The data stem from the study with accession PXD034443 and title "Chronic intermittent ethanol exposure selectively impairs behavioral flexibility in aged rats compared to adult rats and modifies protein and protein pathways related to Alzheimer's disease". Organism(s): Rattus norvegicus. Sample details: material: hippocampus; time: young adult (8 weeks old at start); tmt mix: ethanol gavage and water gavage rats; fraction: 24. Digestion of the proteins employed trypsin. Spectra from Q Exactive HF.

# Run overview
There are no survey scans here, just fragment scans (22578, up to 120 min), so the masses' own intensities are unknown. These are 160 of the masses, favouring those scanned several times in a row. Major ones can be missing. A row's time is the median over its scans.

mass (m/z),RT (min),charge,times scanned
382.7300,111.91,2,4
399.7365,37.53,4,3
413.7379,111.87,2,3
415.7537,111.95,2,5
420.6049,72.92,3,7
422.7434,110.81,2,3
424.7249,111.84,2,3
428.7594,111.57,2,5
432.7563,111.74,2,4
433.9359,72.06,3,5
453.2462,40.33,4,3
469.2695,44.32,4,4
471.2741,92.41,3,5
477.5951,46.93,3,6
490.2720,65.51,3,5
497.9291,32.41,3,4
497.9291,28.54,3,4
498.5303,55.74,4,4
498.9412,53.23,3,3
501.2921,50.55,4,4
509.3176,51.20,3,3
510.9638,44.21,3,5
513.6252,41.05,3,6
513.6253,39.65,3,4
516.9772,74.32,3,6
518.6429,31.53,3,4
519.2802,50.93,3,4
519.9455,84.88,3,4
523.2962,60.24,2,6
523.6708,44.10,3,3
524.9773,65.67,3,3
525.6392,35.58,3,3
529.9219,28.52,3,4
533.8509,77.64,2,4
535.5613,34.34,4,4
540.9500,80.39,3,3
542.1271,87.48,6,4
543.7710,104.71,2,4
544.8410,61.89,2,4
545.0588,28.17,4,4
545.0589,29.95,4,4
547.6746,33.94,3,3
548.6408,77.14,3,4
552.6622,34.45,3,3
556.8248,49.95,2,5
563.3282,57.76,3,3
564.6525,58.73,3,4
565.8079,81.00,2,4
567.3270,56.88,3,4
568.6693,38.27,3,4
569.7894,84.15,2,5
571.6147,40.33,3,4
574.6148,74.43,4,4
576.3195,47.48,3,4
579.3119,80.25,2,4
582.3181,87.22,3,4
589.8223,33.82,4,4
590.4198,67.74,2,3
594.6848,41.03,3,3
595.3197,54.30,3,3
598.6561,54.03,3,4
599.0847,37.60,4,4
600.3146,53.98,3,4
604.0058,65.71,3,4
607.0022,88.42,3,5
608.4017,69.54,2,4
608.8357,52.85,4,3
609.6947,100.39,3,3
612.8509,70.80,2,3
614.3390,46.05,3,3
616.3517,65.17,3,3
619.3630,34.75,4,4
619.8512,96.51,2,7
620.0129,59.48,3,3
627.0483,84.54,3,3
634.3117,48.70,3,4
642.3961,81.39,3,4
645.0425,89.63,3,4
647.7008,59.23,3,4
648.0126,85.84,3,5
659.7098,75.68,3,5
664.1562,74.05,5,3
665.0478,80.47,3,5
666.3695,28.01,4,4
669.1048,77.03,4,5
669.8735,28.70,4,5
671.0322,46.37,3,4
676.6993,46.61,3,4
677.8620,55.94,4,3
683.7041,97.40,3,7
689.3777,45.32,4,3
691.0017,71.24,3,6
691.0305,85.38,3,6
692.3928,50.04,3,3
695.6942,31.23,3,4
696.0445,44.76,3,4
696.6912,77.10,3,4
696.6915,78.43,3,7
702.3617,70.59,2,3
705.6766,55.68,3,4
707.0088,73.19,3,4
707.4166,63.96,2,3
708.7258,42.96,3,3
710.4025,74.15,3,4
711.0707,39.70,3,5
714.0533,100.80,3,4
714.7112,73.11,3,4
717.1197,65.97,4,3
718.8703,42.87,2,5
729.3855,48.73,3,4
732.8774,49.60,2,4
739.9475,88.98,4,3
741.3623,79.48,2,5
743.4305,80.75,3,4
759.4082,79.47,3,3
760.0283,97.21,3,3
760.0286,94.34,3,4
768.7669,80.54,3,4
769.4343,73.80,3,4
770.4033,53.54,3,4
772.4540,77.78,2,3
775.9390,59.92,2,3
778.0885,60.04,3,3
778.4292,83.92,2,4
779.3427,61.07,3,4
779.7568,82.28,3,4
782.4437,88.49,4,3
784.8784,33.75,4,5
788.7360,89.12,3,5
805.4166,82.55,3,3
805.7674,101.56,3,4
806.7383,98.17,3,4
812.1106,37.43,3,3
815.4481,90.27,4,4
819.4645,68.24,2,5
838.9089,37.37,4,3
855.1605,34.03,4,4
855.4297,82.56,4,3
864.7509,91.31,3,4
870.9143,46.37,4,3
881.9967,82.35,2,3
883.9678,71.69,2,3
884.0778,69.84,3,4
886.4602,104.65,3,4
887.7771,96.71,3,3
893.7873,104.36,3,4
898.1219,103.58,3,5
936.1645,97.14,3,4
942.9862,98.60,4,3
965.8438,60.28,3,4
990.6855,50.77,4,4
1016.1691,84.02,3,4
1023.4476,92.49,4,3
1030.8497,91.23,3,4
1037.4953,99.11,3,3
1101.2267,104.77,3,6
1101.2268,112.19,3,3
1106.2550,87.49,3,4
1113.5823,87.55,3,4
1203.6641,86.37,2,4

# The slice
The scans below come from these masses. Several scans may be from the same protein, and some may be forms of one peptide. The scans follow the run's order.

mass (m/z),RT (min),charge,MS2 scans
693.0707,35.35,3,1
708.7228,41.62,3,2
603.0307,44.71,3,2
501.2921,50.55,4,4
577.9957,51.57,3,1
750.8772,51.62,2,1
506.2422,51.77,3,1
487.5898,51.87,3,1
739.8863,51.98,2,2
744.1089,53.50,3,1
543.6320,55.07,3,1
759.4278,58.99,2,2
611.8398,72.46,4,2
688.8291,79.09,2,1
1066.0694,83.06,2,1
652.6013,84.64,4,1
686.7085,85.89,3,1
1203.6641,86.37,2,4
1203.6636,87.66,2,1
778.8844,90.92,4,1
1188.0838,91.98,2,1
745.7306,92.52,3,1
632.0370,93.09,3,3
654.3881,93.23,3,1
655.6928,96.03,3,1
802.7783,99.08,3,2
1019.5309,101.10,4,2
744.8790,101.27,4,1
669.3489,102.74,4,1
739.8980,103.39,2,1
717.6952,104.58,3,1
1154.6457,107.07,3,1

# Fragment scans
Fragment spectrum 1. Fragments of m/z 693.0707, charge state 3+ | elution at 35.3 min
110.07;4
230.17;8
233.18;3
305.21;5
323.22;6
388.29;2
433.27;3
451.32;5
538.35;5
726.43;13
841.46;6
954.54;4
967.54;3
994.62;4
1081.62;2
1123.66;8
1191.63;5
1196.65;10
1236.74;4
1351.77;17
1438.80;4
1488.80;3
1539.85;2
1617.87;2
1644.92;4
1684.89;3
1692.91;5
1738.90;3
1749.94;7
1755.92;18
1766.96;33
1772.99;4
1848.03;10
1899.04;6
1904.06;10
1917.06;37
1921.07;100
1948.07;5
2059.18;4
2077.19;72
Fragment ions: 451.32 is y1+; 538.35 is y2+; 726.43 is y4+; 841.46 is y5+; 954.54 is y6+; 1644.92 is y9+; 433.27 is b1+; 994.62 is b3+; 1123.66 is b4+; 1236.74 is b5+; 1351.77 is b6+; 1438.80 is b7+; 1539.85 is b8+; 2077.19 is precursor+; 305.21 is whole tag
Potential peptides:
  [TMTpro]-QK[TMTpro]EELDSTSK[TMTpro] | firm
From: PHD finger protein 3 (Phf3, D3ZKI5)

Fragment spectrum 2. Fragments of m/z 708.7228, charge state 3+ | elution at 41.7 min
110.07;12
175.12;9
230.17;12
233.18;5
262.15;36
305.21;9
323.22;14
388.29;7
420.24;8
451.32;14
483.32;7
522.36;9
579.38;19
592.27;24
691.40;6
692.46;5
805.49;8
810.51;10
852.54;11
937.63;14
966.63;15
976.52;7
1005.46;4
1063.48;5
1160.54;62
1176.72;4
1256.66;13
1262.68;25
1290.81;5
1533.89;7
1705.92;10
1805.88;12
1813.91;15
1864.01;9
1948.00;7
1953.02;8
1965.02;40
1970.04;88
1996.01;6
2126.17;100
Fragment ions: 175.12 is y1+; 262.15 is y2+; 592.27 is y5+; 1005.46 is y9+; 420.24 is b1+; 852.54 is b2+; 483.32 is b3++; 1176.72 is b6+; 937.63 is a3+; 305.21 is whole tag
Potential peptides:
  [TMTpro]-DK[TMTpro]IPGGLQDSQDSR | firm
From: YLP motif-containing protein 1 (Ylpm1, A0A0G2JYQ3)

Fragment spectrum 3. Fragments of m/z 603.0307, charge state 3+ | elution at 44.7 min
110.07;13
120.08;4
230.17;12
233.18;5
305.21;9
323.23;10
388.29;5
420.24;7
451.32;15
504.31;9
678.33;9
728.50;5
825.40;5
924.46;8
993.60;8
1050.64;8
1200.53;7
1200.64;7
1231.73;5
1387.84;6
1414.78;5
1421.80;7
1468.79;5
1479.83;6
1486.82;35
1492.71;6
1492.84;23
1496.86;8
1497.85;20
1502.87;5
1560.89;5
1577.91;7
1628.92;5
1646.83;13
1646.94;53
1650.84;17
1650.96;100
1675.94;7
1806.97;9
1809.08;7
Fragment ions: 451.32 is y1+; 1387.84 is y6+; 420.24 is b1+; 678.33 is b3+; 825.40 is b4+; 924.46 is b5+; 120.08 is immonium F; 305.21 is whole tag
Potential peptides:
  [TMTpro]-DEEFVK[TMTpro]K[TMTpro] | good
From: Myelin expression factor 2 (Myef2, A0A0G2K402)

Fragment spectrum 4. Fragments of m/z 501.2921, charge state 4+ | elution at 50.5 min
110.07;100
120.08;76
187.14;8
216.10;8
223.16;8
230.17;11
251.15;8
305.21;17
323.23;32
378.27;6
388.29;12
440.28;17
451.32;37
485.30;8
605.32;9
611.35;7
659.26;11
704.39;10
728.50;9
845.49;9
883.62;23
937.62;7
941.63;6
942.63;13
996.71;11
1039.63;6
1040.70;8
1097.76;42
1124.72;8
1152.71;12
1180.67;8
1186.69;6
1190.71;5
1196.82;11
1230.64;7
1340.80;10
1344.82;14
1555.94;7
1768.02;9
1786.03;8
Fragment ions: 451.32 is y1+; 883.62 is y2+; 996.71 is y3+; 1097.76 is y4+; 1196.82 is y5+; 216.10 is b2+; 659.26 is b6+; 120.08 is immonium F; 305.21 is whole tag
Potential peptides:
  TNAENEFVTIK[TMTpro]K[TMTpro] | firm
From: Keratin, type II cytoskeletal 1 (KRT1, P04264, Homo sapiens) (or a close relative), a common contaminant

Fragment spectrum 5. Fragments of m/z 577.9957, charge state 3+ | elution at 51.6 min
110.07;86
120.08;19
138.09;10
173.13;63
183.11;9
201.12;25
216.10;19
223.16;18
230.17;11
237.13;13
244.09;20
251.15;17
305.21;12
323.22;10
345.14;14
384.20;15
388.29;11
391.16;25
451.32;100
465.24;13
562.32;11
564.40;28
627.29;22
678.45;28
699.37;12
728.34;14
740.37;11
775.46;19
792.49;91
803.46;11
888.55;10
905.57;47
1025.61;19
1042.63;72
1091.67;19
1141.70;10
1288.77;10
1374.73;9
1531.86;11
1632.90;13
Fragment ions: 451.32 is y1+; 564.40 is y2+; 678.45 is y3+; 792.49 is y4+; 905.57 is y5+; 1042.63 is y6+; 1141.70 is y7+; 1288.77 is y8+; 1531.86 is y10+; 1632.90 is y11+; 201.12 is b2+; 775.46 is y4-NH3+; 888.55 is y5-NH3+; 1025.61 is y6-NH3+; 183.11 is b2-H2O+; 173.13 is a2+; 216.10 is internal-TN; 223.16 is internal-HI-CO; 237.13 is internal-VH; 244.09 is internal-NE; 251.15 is internal-HI; 345.14 is internal-TNE; 384.20 is internal-FVH; 391.16 is internal-NEF; 110.07 is immonium H; 120.08 is immonium F; 305.21 is whole tag
Potential peptides:
  VTNEFVHINNLK[TMTpro] | firm
From: Serine/threonine-protein phosphatase 6 catalytic subunit (Ppp6c, Q64620)

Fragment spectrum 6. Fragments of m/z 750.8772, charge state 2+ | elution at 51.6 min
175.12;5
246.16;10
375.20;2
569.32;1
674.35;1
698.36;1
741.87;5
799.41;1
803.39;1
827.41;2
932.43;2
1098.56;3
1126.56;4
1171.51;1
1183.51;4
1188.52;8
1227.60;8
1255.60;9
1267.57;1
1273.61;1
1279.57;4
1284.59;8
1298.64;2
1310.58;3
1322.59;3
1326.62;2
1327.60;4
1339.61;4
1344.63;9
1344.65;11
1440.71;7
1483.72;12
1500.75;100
Fragment ions: 175.12 is y1+; 246.16 is y2+; 375.20 is y3+; 674.35 is y6+; 803.39 is y7+; 932.43 is y8+; 569.32 is b2+; 698.36 is b3+; 827.41 is b4+; 1126.56 is b7+; 1255.60 is b8+; 799.41 is a4+; 1098.56 is a7+; 1227.60 is a8+; 741.87 is precursor-H2O++; 1500.75 is precursor+
Potential peptides:
  [TMTpro]-IEEELGEEAR with a sodium ion in place of a proton (+21.982 Da); the site is not settled | good
From: Gamma-enolase (Eno2, P07323)

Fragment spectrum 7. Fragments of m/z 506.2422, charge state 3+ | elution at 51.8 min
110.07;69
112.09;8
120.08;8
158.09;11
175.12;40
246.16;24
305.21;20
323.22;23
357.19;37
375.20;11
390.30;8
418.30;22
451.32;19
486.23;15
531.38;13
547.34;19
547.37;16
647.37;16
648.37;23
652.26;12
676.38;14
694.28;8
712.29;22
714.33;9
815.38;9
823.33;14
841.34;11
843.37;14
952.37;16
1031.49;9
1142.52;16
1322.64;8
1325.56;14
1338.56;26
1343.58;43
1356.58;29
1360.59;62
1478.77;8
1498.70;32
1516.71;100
Relative to scan 6, this peptide measures about 15.96 Da heavier. Shared peaks include that scan's y1+, y2+ and y3+. Shifted by that mass: scan 6's b4+ to 843.37, b7+ to 1142.52.
Fragment ions: 175.12 is y1+; 246.16 is y2+; 375.20 is y3+; 841.34 is y7+; 418.30 is b1+; 547.34 is b2+; 676.38 is b3+; 843.37 is b4+; 1142.52 is b7+; 158.09 is y1-NH3+; 357.19 is y3-H2O+; 486.23 is y4-H2O+; 823.33 is y7-H2O+; 952.37 is y8-H2O+; 390.30 is a1+; 815.38 is a4+; 1516.71 is precursor+; 112.09 is immonium R-NH3; 305.21 is whole tag
Potential peptides:
  [TMTpro]-IEEELGEEAR with a calcium ion in place of two protons (+37.947 Da) (unlocalised) | good
From: Gamma-enolase (Eno2, P07323)

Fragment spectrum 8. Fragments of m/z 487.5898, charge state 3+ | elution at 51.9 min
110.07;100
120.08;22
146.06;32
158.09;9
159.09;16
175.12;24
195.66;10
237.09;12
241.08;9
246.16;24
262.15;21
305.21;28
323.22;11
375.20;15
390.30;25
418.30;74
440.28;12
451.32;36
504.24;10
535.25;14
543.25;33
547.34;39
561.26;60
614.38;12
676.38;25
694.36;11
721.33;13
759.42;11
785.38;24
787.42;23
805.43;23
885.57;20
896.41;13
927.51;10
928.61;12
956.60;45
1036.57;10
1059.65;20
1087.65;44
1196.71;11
Against scan 6, the neutral mass is about 39.99 Da lighter. Recurring here: that scan's y1+, y2+ and y3+. Shifted by that mass: scan 6's b4+ to 787.42.
Fragment ions: 175.12 is y1+; 246.16 is y2+; 375.20 is y3+; 504.24 is y4+; 561.26 is y5+; 785.38 is y7+; 418.30 is b1+; 547.34 is b2+; 676.38 is b3+; 787.42 is b4+; 158.09 is y1-NH3+; 543.25 is y5-H2O+; 896.41 is y8-H2O+; 390.30 is a1+; 759.42 is a4+; 241.08 is internal-EE[Dehydrated]; 305.21 is whole tag
Potential peptides:
  [TMTpro]-IEEE[Dehydrated]LGEEAR | good
From: Gamma-enolase (Eno2, P07323)

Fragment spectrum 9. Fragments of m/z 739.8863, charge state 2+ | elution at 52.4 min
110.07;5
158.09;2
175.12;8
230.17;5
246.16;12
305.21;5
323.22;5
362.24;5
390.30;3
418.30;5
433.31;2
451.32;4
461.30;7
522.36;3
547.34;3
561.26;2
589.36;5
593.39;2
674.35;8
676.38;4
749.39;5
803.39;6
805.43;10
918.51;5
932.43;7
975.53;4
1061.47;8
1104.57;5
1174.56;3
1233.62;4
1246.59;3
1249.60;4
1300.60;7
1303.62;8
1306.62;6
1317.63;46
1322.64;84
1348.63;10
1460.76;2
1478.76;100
Against scan 8, the neutral mass is about 18.01 Da heavier. Shared peaks include that scan's b1+, b2+, b3+, y1+, y2+ and y5+. Shifted by that mass: that scan's b4+ to 805.43, y7+ to 803.39.
Fragment ions: 175.12 is y1+; 246.16 is y2+; 561.26 is y5+; 674.35 is y6+; 803.39 is y7+; 932.43 is y8+; 1061.47 is y9+; 418.30 is b1+; 547.34 is b2+; 676.38 is b3+; 805.43 is b4+; 918.51 is b5+; 975.53 is b6+; 1104.57 is b7+; 1233.62 is b8+; 158.09 is y1-NH3+; 390.30 is a1+; 1478.76 is precursor+; 305.21 is whole tag
Potential peptides:
  [TMTpro]-IEEELGEEAR | firm
From: Gamma-enolase (Eno2, P07323)

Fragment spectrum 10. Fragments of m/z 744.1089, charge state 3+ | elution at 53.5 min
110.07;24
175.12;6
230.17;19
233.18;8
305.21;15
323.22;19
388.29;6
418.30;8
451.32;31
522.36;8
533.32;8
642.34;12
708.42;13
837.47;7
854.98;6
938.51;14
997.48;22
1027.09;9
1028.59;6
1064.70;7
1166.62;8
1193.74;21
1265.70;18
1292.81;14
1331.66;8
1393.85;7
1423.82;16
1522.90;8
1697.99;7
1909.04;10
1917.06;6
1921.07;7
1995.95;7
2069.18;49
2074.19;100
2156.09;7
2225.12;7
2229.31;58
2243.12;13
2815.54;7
Fragment ions: 451.32 is y1+; 522.36 is y2+; 708.42 is y4+; 837.47 is y5+; 938.51 is y6+; 1166.62 is y8+; 1265.70 is y9+; 1697.99 is y10+; 418.30 is b1+; 533.32 is b2+; 1064.70 is b4+; 1193.74 is b5+; 1292.81 is b6+; 1393.85 is b7+; 1522.90 is b8+; 854.98 is b10++; 305.21 is whole tag
Potential peptides:
  [TMTpro]-IDK[TMTpro]VEVTEGEAK[TMTpro] | firm
From: PHD finger protein 3 (Phf3, D3ZKI5)

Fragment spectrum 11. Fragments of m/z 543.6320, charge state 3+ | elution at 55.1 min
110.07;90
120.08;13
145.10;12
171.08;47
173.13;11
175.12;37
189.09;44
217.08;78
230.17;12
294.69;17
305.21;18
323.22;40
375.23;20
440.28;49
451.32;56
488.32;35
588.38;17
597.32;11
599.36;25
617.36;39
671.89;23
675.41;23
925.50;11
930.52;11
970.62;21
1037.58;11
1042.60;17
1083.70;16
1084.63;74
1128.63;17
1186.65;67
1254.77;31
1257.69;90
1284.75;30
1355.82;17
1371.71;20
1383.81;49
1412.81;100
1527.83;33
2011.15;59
Fragment ions: 175.12 is y1+; 375.23 is y3+; 488.32 is y4+; 617.36 is y5+; 305.21 is whole tag
Potential peptides:
  [TMTpro]-TDAGSLYELTVR | good
From: F-box protein 2 (Fbxo2, A0A8I6A9Y7)

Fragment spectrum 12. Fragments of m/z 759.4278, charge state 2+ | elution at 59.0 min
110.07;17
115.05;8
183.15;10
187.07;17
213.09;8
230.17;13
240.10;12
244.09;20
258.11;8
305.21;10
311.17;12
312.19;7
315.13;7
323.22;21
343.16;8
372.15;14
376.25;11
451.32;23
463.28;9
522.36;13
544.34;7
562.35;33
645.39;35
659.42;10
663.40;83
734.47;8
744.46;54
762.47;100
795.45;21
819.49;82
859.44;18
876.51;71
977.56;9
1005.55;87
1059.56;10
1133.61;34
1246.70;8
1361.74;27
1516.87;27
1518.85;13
Fragment ions: none
Potential peptides: no peptide assigned

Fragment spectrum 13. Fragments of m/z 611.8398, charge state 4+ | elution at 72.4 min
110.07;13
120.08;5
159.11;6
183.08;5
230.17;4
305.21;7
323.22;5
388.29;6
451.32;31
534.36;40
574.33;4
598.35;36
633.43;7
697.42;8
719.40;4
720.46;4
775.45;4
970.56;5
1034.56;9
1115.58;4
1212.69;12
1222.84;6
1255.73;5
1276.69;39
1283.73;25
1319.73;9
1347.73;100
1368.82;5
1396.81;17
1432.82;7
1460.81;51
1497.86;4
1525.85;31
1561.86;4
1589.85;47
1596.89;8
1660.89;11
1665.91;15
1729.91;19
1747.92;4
Fragment ions: 451.32 is y1+; 598.35 is y2+; 697.42 is y3+; 1034.56 is b6+; 574.33 is b7++; 1276.69 is b8+; 1347.73 is b9+; 1460.81 is b10+; 1589.85 is b11+; 1660.89 is b12+; 1747.92 is b13+; 534.36 is y2-CH4SO+; 633.43 is y3-CH4SO+; 720.46 is y4-CH4SO+; 970.56 is b6-CH4SO+; 1212.69 is b8-CH4SO+; 1283.73 is b9-CH4SO+; 1396.81 is b10-CH4SO+; 1525.85 is b11-CH4SO+; 1596.89 is b12-CH4SO+; 1729.91 is b13-H2O+; 1319.73 is a9+; 1432.82 is a10+; 1561.86 is a11+; 305.21 is whole tag
Potential peptides:
  [TMTpro]-TIRPM[Oxidation]DIEAIEASVM[Oxidation]K[TMTpro] | firm
From: Pyruvate dehydrogenase E1 component subunit beta, mitochondrial (Pdhb, P49432)

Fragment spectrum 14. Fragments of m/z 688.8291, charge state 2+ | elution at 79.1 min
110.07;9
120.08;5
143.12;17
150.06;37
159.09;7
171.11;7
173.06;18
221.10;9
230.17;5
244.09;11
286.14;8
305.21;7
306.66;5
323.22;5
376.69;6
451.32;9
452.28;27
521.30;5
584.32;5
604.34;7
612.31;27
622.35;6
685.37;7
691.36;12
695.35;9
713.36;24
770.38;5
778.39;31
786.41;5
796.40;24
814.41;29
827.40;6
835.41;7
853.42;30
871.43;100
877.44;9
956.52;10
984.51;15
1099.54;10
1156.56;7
Fragment ions: 150.06 is y1+; 221.10 is y2+; 452.28 is b1+; 612.31 is b2+; 713.36 is b3+; 814.41 is b4+; 871.43 is b5+; 984.51 is b6+; 1099.54 is b7+; 1156.56 is b8+; 695.35 is b3-H2O+; 796.40 is b4-H2O+; 853.42 is b5-H2O+; 584.32 is a2+; 685.37 is a3+; 786.41 is a4+; 956.52 is a6+; 143.12 is internal-GI-CO; 171.11 is internal-GI; 173.06 is internal-DG; 244.09 is internal-DGA; 286.14 is internal-GID; 120.08 is immonium F; 305.21 is whole tag
Potential peptides:
  [TMTpro]-FC[Carbamidomethyl]TTGIDGAM | firm
From: Actin-related protein 2/3 complex subunit 1A (Arpc1a, Q99PD4)

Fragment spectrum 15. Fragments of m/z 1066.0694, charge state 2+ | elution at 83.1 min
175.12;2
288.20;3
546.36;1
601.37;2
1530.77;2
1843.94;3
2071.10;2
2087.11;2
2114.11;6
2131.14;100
Fragment ions: 175.12 is y1+; 288.20 is y2+; 601.37 is y5+; 546.36 is b3+; 1530.77 is b13+; 1843.94 is b16+; 2131.14 is precursor+
Potential peptides:
  [TMTpro]-AAVPSGASTGIYEALELR, carrying a sodium ion in place of a proton (+21.982 Da) at an undetermined site | tentative
From: Gamma-enolase (Eno2, P07323) (or a close relative), if the peptide is right

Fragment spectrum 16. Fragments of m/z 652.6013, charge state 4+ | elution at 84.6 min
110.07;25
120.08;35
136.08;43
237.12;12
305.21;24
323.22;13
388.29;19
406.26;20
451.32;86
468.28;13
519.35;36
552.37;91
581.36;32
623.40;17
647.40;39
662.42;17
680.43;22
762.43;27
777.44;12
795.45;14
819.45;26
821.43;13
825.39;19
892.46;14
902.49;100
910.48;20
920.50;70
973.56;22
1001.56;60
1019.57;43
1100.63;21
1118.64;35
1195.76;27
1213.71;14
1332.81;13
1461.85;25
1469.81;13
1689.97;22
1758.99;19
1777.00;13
Fragment ions: 451.32 is y1+; 552.37 is y2+; 623.40 is y3+; 680.43 is y4+; 795.45 is y5+; 910.48 is y6+; 406.26 is b1+; 519.35 is b2+; 647.40 is b3+; 762.43 is b4+; 819.45 is b5+; 920.50 is b6+; 1019.57 is b7+; 1118.64 is b8+; 662.42 is y4-H2O+; 777.44 is y5-H2O+; 892.46 is y6-H2O+; 902.49 is b6-H2O+; 1001.56 is b7-H2O+; 1100.63 is b8-H2O+; 1213.71 is b9-H2O+; 136.08 is immonium Y; 305.21 is whole tag
Potential peptides:
  [TMTpro]-TIQDGTVVLMATYDDGATK[TMTpro] | firm
From: Protein FAM3C (Fam3c, Q810F4)

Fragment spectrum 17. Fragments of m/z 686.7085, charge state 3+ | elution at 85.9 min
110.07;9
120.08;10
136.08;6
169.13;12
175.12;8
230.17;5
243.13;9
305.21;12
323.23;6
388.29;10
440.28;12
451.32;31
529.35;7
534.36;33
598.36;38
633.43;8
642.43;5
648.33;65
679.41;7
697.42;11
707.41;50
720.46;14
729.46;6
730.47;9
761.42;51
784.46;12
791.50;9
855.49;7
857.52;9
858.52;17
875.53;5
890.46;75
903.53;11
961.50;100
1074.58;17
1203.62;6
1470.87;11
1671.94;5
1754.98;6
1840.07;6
Against scan 13, this peptide measures about 386.23 Da lighter. The peaks in common include that scan's y1+, y2+ and y3+. Moved by the same mass: that scan's b6+ to 648.33 (b3+ here), b8+ to 890.46 (b5+ here), b9+ to 961.50 (b6+ here), b10+ to 1074.58 (b7+ here), b11+ to 1203.62 (b8+ here).
Fragment ions: 451.32 is y1+; 598.36 is y2+; 697.42 is y3+; 784.46 is y4+; 855.49 is y5+; 648.33 is b3+; 761.42 is b4+; 890.46 is b5+; 961.50 is b6+; 1074.58 is b7+; 1203.62 is b8+; 534.36 is y2-CH4SO+; 633.43 is y3-CH4SO+; 679.41 is y3-H2O+; 720.46 is y4-CH4SO+; 791.50 is y5-CH4SO+; 243.13 is internal-IE; 305.21 is whole tag
Potential peptides:
  [TMTpro]-PMDIEAIEASVM[Oxidation]K[TMTpro] | firm
From: Pyruvate dehydrogenase E1 component subunit beta, mitochondrial (Pdhb, P49432)

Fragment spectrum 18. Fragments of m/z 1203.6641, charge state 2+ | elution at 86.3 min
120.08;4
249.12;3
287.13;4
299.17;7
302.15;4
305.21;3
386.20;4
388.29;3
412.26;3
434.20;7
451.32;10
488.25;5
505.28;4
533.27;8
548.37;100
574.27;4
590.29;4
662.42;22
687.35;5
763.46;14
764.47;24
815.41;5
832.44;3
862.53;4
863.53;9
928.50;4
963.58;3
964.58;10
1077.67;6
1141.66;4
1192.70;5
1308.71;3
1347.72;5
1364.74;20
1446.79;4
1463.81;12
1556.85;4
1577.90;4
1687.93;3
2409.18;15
Fragment ions: 451.32 is y1+; 548.37 is y2+; 662.42 is y3+; 763.46 is y4+; 862.53 is y5+; 963.58 is y6+; 249.12 is b2+; 434.20 is b4+; 533.27 is b5+; 590.29 is b6+; 302.15 is b3-H2O+; 505.28 is a5+; 287.13 is internal-TAN; 299.17 is internal-GIQ; 386.20 is internal-TANV; 412.26 is internal-GIQI; 120.08 is immonium F; 305.21 is whole tag
Potential peptides:
  FTANVGIQIVGDDLTVTNPK[TMTpro] | firm
From: Gamma-enolase (Eno2, P07323)

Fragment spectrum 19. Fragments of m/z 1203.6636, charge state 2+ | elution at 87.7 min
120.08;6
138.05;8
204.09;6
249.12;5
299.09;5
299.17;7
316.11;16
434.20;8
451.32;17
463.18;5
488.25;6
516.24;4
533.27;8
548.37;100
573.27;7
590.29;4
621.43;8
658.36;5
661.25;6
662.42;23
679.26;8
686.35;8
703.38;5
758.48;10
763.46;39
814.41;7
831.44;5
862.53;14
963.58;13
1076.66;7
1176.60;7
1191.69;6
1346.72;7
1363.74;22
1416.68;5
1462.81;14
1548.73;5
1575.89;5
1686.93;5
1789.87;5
Same precursor as scan 18. The peaks in common include scan 18's b5+, b6+, y1+, y2+, y3+, y4+, y5+ and y6+.
Fragment ions: 451.32 is y1+; 548.37 is y2+; 662.42 is y3+; 763.46 is y4+; 862.53 is y5+; 963.58 is y6+; 1076.66 is y7+; 1191.69 is y8+; 1363.74 is y10+; 1462.81 is y11+; 1575.89 is y12+; 249.12 is b2+; 434.20 is b4+; 533.27 is b5+; 590.29 is b6+; 703.38 is b7+; 831.44 is b8+; 1346.72 is y10-NH3+; 1686.93 is y13-NH3+; 516.24 is b5-NH3+; 573.27 is b6-NH3+; 686.35 is b7-NH3+; 814.41 is b8-NH3+; 299.17 is internal-GIQ; 120.08 is immonium F
Potential peptides:
  FTANVGIQIVGDDLTVTNPK[TMTpro] | firm
From: Gamma-enolase (Eno2, P07323)

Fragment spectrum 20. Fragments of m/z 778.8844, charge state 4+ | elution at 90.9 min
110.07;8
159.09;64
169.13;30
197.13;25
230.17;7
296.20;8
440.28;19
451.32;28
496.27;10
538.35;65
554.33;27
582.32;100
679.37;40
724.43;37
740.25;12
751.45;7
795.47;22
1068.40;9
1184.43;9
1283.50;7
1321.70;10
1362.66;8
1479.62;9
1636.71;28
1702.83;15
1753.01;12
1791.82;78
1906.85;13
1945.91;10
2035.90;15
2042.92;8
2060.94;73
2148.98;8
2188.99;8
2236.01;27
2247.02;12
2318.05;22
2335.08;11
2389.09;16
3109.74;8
Fragment ions: 451.32 is y1+; 538.35 is y2+; 724.43 is y3+; 795.47 is y4+; 1791.82 is y12+; 1906.85 is y13+; 2035.90 is y14+; 2148.98 is y15+; 2236.01 is y16+; 2335.08 is y17+; 582.32 is b2+; 679.37 is b3+; 1321.70 is b9+; 1702.83 is b12+; 1945.91 is b14+; 2060.94 is b15+; 2247.02 is b16+; 2318.05 is b17+; 2389.09 is b18+; 2042.92 is b15-H2O+; 554.33 is a2+; 169.13 is internal-PV-CO; 197.13 is internal-PV; 296.20 is internal-PVV; 740.25 is internal-PFD[Cation:Na]QDD; 159.09 is immonium W
Potential peptides:
  [TMTpro]-NYPVVSIEDPFDQDDWAAWSK[TMTpro] + a sodium ion in place of a proton (+21.982 Da) (site open) | good
From: Gamma-enolase (Eno2, P07323)

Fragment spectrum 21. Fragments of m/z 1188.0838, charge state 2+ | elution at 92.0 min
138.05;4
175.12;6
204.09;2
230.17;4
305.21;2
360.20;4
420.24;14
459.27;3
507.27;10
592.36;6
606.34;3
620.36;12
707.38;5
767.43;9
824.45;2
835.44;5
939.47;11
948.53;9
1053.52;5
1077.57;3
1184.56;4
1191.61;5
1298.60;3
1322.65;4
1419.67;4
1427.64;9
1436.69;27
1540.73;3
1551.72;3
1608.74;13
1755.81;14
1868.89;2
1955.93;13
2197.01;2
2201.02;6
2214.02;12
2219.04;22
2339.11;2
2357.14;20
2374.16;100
Fragment ions: 175.12 is y1+; 360.20 is y3+; 459.27 is y4+; 606.34 is y5+; 707.38 is y6+; 835.44 is y7+; 948.53 is y8+; 1077.57 is y9+; 1191.61 is y10+; 1322.65 is y11+; 1436.69 is y12+; 1551.72 is y13+; 1608.74 is y14+; 1755.81 is y15+; 1868.89 is y16+; 1955.93 is y17+; 420.24 is b1+; 507.27 is b2+; 620.36 is b3+; 767.43 is b4+; 824.45 is b5+; 939.47 is b6+; 1053.52 is b7+; 1184.56 is b8+; 1298.60 is b9+; 1427.64 is b10+; 1540.73 is b11+; 1419.67 is y12-NH3+; 592.36 is a3+; 305.21 is whole tag
Potential peptides:
  [TMTpro]-DSIFGDNMNELQTFVANR | firm
From: Glutamate receptor ionotropic, NMDA 2A (Grin2a, Q00959)

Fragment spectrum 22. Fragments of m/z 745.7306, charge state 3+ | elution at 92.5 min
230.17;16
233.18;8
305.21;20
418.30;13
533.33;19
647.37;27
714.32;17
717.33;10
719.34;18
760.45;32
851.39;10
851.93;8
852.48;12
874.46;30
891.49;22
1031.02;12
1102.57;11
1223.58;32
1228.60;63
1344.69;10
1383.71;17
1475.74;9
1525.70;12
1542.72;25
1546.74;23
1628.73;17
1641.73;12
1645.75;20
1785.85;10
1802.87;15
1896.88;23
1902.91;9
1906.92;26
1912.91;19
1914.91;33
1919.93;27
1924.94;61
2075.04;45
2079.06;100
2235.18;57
Fragment ions: 852.48 is y5+; 1102.57 is y7+; 1344.69 is y9+; 1475.74 is y10+; 851.93 is y12++; 418.30 is b1+; 533.33 is b2+; 647.37 is b3+; 760.45 is b4+; 891.49 is b5+; 1383.71 is b9+; 2235.18 is precursor+; 305.21 is whole tag
Potential peptides:
  [TMTpro]-LDNLMLELDGTENK[TMTpro] plus a sodium ion in place of a proton (+21.982 Da), site not determined | good
From: Gamma-enolase (Eno2, P07323)

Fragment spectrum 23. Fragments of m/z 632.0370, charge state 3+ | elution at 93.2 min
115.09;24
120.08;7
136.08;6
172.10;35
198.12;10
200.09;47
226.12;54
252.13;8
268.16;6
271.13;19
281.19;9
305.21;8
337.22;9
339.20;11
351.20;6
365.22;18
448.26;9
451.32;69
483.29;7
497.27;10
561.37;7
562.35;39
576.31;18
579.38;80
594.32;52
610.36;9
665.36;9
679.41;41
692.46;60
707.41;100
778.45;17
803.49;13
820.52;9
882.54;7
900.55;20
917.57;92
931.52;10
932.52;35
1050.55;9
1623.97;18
Fragment ions: none
Potential peptides: unknown

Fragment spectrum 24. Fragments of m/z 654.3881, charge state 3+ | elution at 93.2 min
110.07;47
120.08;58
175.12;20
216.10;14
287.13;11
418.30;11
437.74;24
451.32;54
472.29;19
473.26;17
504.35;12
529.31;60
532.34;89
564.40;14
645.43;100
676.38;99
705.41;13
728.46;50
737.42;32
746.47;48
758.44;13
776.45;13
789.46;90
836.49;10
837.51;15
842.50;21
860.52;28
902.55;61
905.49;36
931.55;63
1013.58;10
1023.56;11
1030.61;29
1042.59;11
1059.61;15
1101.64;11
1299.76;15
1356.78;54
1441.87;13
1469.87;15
Fragment ions: 175.12 is y1+; 472.29 is y4+; 529.31 is y5+; 676.38 is y6+; 789.46 is y7+; 902.55 is y8+; 1030.61 is y9+; 1101.64 is y10+; 532.34 is b3+; 645.43 is b4+; 746.47 is b5+; 860.52 is b6+; 931.55 is b7+; 1059.61 is b8+; 1013.58 is y9-NH3+; 728.46 is b5-H2O+; 842.50 is b6-H2O+; 1042.59 is b8-NH3+; 504.35 is a3+; 216.10 is internal-TN; 287.13 is internal-TNA; 120.08 is immonium F
Potential peptides:
  [TMTpro]-GGLLTNAQLLFGPTVR | firm
From: Mitochondrial ribosomal protein S2 (Mrps2, A0ABK0L579)

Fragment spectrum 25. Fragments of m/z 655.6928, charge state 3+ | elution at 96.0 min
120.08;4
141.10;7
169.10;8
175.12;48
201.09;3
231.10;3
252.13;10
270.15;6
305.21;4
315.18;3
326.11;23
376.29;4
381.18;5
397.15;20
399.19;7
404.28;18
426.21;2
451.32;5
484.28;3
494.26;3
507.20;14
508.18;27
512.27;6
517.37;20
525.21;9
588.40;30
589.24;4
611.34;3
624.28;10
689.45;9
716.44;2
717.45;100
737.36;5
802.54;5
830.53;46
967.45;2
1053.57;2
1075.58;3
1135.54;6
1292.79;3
Fragment ions: 175.12 is y1+; 326.11 is y2+; 397.15 is y3+; 525.21 is y4+; 624.28 is y5+; 737.36 is y6+; 967.45 is y8+; 1135.54 is y10+; 404.28 is b1+; 517.37 is b2+; 588.40 is b3+; 717.45 is b4+; 830.53 is b5+; 507.20 is y4-H2O+; 508.18 is y4-NH3+; 376.29 is a1+; 689.45 is a4+; 802.54 is a5+; 141.10 is internal-PA-CO; 169.10 is internal-PA; 201.09 is internal-AE; 231.10 is internal-TE; 252.13 is internal-PAT-H2O; 270.15 is internal-PAT; 399.19 is internal-PATE; 512.27 is internal-PATEL; 611.34 is internal-PATELV; 305.21 is whole tag
Potential peptides:
  [TMTpro]-VLAELPATELVQAC[Trioxidation]R | good
From: F-box protein 2 (Fbxo2, A0A8I6A9Y7)

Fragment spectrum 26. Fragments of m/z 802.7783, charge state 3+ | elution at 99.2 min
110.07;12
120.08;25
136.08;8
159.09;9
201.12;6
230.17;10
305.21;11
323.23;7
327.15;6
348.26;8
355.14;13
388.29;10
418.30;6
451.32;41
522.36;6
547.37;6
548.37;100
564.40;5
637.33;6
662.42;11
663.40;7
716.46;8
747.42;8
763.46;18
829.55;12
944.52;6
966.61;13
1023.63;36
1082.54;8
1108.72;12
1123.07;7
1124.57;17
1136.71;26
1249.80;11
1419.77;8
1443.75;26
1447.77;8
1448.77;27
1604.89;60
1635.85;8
The same neutral mass as scan 19, at another charge, but 11 min later. The peaks in common include that scan's y1+, y2+, y3+ and y4+.
Fragment ions: 451.32 is y1+; 548.37 is y2+; 662.42 is y3+; 763.46 is y4+; 944.52 is b9+; 1443.75 is b14+; 120.08 is immonium F; 305.21 is whole tag
Potential peptides:
  FTANVGIQIVGDDLTVTNPK[TMTpro] | good
From: Gamma-enolase (Eno2, P07323)

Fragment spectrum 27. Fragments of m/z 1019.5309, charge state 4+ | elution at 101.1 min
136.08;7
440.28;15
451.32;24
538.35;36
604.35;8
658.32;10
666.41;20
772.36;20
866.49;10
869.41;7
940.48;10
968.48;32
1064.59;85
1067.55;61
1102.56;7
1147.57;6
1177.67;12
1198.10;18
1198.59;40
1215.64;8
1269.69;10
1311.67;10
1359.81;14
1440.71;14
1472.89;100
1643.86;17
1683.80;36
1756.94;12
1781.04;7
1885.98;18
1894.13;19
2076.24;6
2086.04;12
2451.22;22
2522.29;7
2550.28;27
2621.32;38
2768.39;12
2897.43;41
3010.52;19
Fragment ions: 451.32 is y1+; 538.35 is y2+; 666.41 is y3+; 866.49 is y5+; 1064.59 is y7+; 1177.67 is y8+; 1198.10 is b18++; 1311.67 is b21++; 1440.71 is b23-H2O++; 136.08 is immonium Y
Potential peptides:
  [TMTpro]-SAIRDDNPVVMLENELMYGVAFELPTEAQSK[TMTpro] | good
From: Pyruvate dehydrogenase E1 component subunit beta, mitochondrial (Pdhb, P49432)

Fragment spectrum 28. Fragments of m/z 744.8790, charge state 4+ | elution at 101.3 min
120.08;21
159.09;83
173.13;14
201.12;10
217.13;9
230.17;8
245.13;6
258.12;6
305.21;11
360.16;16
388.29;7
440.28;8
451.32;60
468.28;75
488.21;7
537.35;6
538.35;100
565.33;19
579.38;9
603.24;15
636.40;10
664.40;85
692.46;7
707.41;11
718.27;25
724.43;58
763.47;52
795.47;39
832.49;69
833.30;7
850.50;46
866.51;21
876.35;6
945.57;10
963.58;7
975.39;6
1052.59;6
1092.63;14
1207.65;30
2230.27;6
Against scan 20, the neutral mass is about 136.02 Da lighter. Recurring here: that scan's y1+, y2+, y3+ and y4+.
Fragment ions: 451.32 is y1+; 538.35 is y2+; 724.43 is y3+; 795.47 is y4+; 866.51 is y5+; 1052.59 is y6+; 468.28 is b1+; 565.33 is b2+; 664.40 is b3+; 763.47 is b4+; 850.50 is b5+; 963.58 is b6+; 1092.63 is b7+; 1207.65 is b8+; 707.41 is y3-NH3+; 832.49 is b5-H2O+; 945.57 is b6-H2O+; 440.28 is a1+; 636.40 is a3+; 173.13 is internal-SI-CO; 201.12 is internal-SI; 217.13 is internal-PF-CO; 245.13 is internal-PF; 258.12 is internal-WA; 360.16 is internal-DPF; 488.21 is internal-PFDQ; 603.24 is internal-PFDQD; 718.27 is internal-PFDQDD; 120.08 is immonium F; 159.09 is immonium W; 305.21 is whole tag
Potential peptides:
  [TMTpro]-YPVVSIEDPFDQDDWAAWSK[TMTpro] | firm
From: Gamma-enolase (Eno2, P07323)

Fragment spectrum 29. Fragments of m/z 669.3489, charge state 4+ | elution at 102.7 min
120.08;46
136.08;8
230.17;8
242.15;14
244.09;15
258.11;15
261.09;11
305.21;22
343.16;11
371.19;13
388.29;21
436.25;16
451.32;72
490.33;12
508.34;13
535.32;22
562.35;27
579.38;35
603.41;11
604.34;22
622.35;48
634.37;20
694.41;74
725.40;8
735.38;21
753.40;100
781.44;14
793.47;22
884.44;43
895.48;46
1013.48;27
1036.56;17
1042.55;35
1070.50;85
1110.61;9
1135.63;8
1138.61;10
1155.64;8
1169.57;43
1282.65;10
Fragment ions: 451.32 is y1+; 579.38 is y2+; 694.41 is y3+; 793.47 is y4+; 1036.56 is y6+; 1135.63 is y7+; 436.25 is b1+; 535.32 is b2+; 622.35 is b3+; 753.40 is b4+; 884.44 is b5+; 1013.48 is b6+; 1070.50 is b7+; 1169.57 is b8+; 1282.65 is b9+; 562.35 is y2-NH3+; 604.34 is b3-H2O+; 735.38 is b4-H2O+; 725.40 is a4+; 242.15 is internal-IQ; 244.09 is internal-DQ; 258.11 is internal-QE; 261.09 is internal-ME; 343.16 is internal-VDQ; 371.19 is internal-IQE; 305.21 is whole tag
Potential peptides:
  [TMTpro]-MVSMMEGVIQEVDQVDQK[TMTpro] | firm
From: Afadin (Afdn, O35889)

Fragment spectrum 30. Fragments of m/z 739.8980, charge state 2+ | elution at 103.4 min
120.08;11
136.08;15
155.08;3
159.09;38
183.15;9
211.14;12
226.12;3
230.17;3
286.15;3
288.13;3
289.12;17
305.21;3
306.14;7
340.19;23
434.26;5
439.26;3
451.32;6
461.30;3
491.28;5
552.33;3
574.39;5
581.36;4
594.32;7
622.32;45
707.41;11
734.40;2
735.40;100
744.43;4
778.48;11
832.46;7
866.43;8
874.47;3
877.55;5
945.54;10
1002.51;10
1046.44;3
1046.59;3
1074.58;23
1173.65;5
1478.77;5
Fragment ions: 306.14 is y2+; 434.26 is b1+; 491.28 is b2+; 622.32 is b3+; 735.40 is b4+; 832.46 is b5+; 945.54 is b6+; 1074.58 is b7+; 1173.65 is b8+; 288.13 is y2-H2O+; 594.32 is a3+; 707.41 is a4+; 1046.59 is a7+; 183.15 is internal-IP-CO; 211.14 is internal-IP; 286.15 is internal-VW; 340.19 is internal-PLE; 439.26 is internal-PLEV; 159.09 is immonium W; 305.21 is whole tag
Potential peptides:
  [TMTpro]-EGMIPLEVWT | firm
From: Phospholipase (Pld2, F1LPQ4)

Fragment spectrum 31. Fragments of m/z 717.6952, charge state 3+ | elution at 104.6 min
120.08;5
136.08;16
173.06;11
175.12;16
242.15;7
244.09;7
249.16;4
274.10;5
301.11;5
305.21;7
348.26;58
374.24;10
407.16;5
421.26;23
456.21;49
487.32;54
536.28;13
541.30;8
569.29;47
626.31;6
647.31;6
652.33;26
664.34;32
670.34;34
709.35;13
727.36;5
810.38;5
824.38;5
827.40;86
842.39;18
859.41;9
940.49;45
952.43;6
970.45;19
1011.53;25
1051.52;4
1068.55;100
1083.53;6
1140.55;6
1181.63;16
Fragment ions: 175.12 is y1+; 421.26 is y3+; 536.28 is y4+; 664.34 is y5+; 827.40 is y6+; 940.49 is y7+; 1011.53 is y8+; 1068.55 is y9+; 1181.63 is y10+; 456.21 is b1+; 569.29 is b2+; 670.34 is b3+; 727.36 is b4+; 842.39 is b5+; 970.45 is b6+; 1083.53 is b7+; 1140.55 is b8+; 647.31 is y5-NH3+; 810.38 is y6-NH3+; 1051.52 is y9-NH3+; 652.33 is b3-H2O+; 709.35 is b4-H2O+; 824.38 is b5-H2O+; 952.43 is b6-H2O+; 541.30 is a2+; 173.06 is internal-GD; 242.15 is internal-QL; 244.09 is internal-DQ; 274.10 is internal-TGD; 301.11 is internal-GDQ; 407.16 is internal-YQD; 120.08 is immonium F; 136.08 is immonium Y; 305.21 is whole tag
Potential peptides:
  [TMTpro]-C[Trioxidation]ITGDQLGALYQDFVR | good
From: Gamma-enolase (Eno2, P07323)

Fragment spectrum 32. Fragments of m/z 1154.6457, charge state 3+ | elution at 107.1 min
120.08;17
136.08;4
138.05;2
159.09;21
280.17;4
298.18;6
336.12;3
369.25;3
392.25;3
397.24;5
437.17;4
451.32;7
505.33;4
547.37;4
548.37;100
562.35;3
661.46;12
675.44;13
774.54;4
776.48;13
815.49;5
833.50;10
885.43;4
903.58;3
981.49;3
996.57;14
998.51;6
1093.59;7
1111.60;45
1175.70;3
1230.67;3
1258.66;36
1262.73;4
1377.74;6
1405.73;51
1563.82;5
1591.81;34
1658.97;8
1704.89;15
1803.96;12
Fragment ions: 451.32 is y1+; 548.37 is y2+; 661.46 is y3+; 774.54 is y4+; 903.58 is y5+; 1175.70 is y8+; 1262.73 is y9+; 1658.97 is y13+; 392.25 is b1+; 505.33 is b2+; 562.35 is b3+; 675.44 is b4+; 776.48 is b5+; 833.50 is b6+; 996.57 is b7+; 1111.60 is b8+; 1258.66 is b9+; 1405.73 is b10+; 1591.81 is b11+; 1704.89 is b12+; 1803.96 is b13+; 815.49 is b6-H2O+; 1093.59 is b8-H2O+; 1230.67 is a9+; 1377.74 is a10+; 1563.82 is a11+; 280.17 is internal-PSL-H2O; 298.18 is internal-PSL; 336.12 is internal-GYD; 397.24 is internal-IVPS; 437.17 is internal-TGYD; 120.08 is immonium F; 136.08 is immonium Y; 159.09 is immonium W
Potential peptides:
  [TMTpro]-SLGLTGYDFFWIVPSLVSGNTELIPK[TMTpro] | firm
From: Glutamate receptor ionotropic, NMDA 2A (Grin2a, Q00959)

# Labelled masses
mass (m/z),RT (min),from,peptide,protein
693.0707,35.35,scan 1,[TMTpro]-QK[TMTpro]EELDSTSK[TMTpro],Phf3
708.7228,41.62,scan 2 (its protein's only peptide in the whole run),[TMTpro]-DK[TMTpro]IPGGLQDSQDSR,Ylpm1 (rests on one peptide)
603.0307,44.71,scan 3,[TMTpro]-DEEFVK[TMTpro]K[TMTpro],Myef2
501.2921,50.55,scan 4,TNAENEFVTIK[TMTpro]K[TMTpro],"KRT1 of Homo sapiens (or a close relative), a contaminant"
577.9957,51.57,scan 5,VTNEFVHINNLK[TMTpro],Ppp6c
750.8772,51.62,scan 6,"[TMTpro]-IEEELGEEAR, carrying a sodium ion in place of a proton (+21.982 Da) at an undetermined site",Eno2
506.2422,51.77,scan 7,"[TMTpro]-IEEELGEEAR, carrying a calcium ion in place of two protons (+37.947 Da) at an undetermined site",Eno2
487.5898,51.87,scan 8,[TMTpro]-IEEE[Dehydrated]LGEEAR,Eno2
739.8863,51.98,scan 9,[TMTpro]-IEEELGEEAR,Eno2
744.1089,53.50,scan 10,[TMTpro]-IDK[TMTpro]VEVTEGEAK[TMTpro],Phf3
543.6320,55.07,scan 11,[TMTpro]-TDAGSLYELTVR,Fbxo2
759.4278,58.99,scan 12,unknown,-
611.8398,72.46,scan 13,[TMTpro]-TIRPM[Oxidation]DIEAIEASVM[Oxidation]K[TMTpro],Pdhb
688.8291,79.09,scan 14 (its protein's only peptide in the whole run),[TMTpro]-FC[Carbamidomethyl]TTGIDGAM,Arpc1a (rests on one peptide)
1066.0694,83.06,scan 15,[TMTpro]-AAVPSGASTGIYEALELR with a sodium ion in place of a proton (+21.982 Da); the site is not settled (only a guess),"Eno2 (or a close relative), if the peptide is right"
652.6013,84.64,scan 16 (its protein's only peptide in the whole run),[TMTpro]-TIQDGTVVLMATYDDGATK[TMTpro],Fam3c (rests on one peptide)
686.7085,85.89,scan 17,[TMTpro]-PMDIEAIEASVM[Oxidation]K[TMTpro],Pdhb
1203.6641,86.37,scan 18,FTANVGIQIVGDDLTVTNPK[TMTpro],Eno2
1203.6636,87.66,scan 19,FTANVGIQIVGDDLTVTNPK[TMTpro],Eno2
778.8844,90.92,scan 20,"[TMTpro]-NYPVVSIEDPFDQDDWAAWSK[TMTpro] plus a sodium ion in place of a proton (+21.982 Da), site not determined",Eno2
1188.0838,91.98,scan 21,[TMTpro]-DSIFGDNMNELQTFVANR,Grin2a
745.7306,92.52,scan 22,"[TMTpro]-LDNLMLELDGTENK[TMTpro] and a sodium ion in place of a proton (+21.982 Da), position not fixed by the fragments",Eno2
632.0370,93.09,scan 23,unknown,-
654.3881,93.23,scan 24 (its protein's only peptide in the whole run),[TMTpro]-GGLLTNAQLLFGPTVR,Mrps2 (rests on one peptide)
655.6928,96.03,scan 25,[TMTpro]-VLAELPATELVQAC[Trioxidation]R,Fbxo2
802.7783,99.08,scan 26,FTANVGIQIVGDDLTVTNPK[TMTpro],Eno2
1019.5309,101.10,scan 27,[TMTpro]-SAIRDDNPVVMLENELMYGVAFELPTEAQSK[TMTpro],Pdhb
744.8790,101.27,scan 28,[TMTpro]-YPVVSIEDPFDQDDWAAWSK[TMTpro],Eno2
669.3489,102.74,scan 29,[TMTpro]-MVSMMEGVIQEVDQVDQK[TMTpro],Afdn
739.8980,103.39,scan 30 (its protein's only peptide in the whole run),[TMTpro]-EGMIPLEVWT,Pld2 (rests on one peptide)
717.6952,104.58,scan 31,[TMTpro]-C[Trioxidation]ITGDQLGALYQDFVR,Eno2
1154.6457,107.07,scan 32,[TMTpro]-SLGLTGYDFFWIVPSLVSGNTELIPK[TMTpro],Grin2a

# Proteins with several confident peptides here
- Scans 1 and 10: 2 peptides of PHD finger protein 3 (Phf3, D3ZKI5). These scans cover residues 1078-1087 and 1493-1504 of its 2020 residues.
- Scans 6, 7, 8, 9, 18, 19, 20, 22, 26, 28 and 31: 6 peptides of Gamma-enolase (Eno2, P07323). These scans cover residues 90-103, 270-326 and 413-422 of its 434 residues. Scan 15 may belong here too.
- Scans 11 and 25: 2 peptides of F-box protein 2 (Fbxo2, A0A8I6A9Y7). These scans cover residues 158-172 and 311-322 of its 393 residues.
- Scans 13, 17 and 27: 3 peptides of Pyruvate dehydrogenase E1 component subunit beta, mitochondrial (Pdhb, P49432). These scans cover residues 189-219 and 270-285 of its 359 residues.
- Scans 21 and 32: 2 peptides of Glutamate receptor ionotropic, NMDA 2A (Grin2a, Q00959). These scans cover residues 245-270 and 953-970 of its 1464 residues.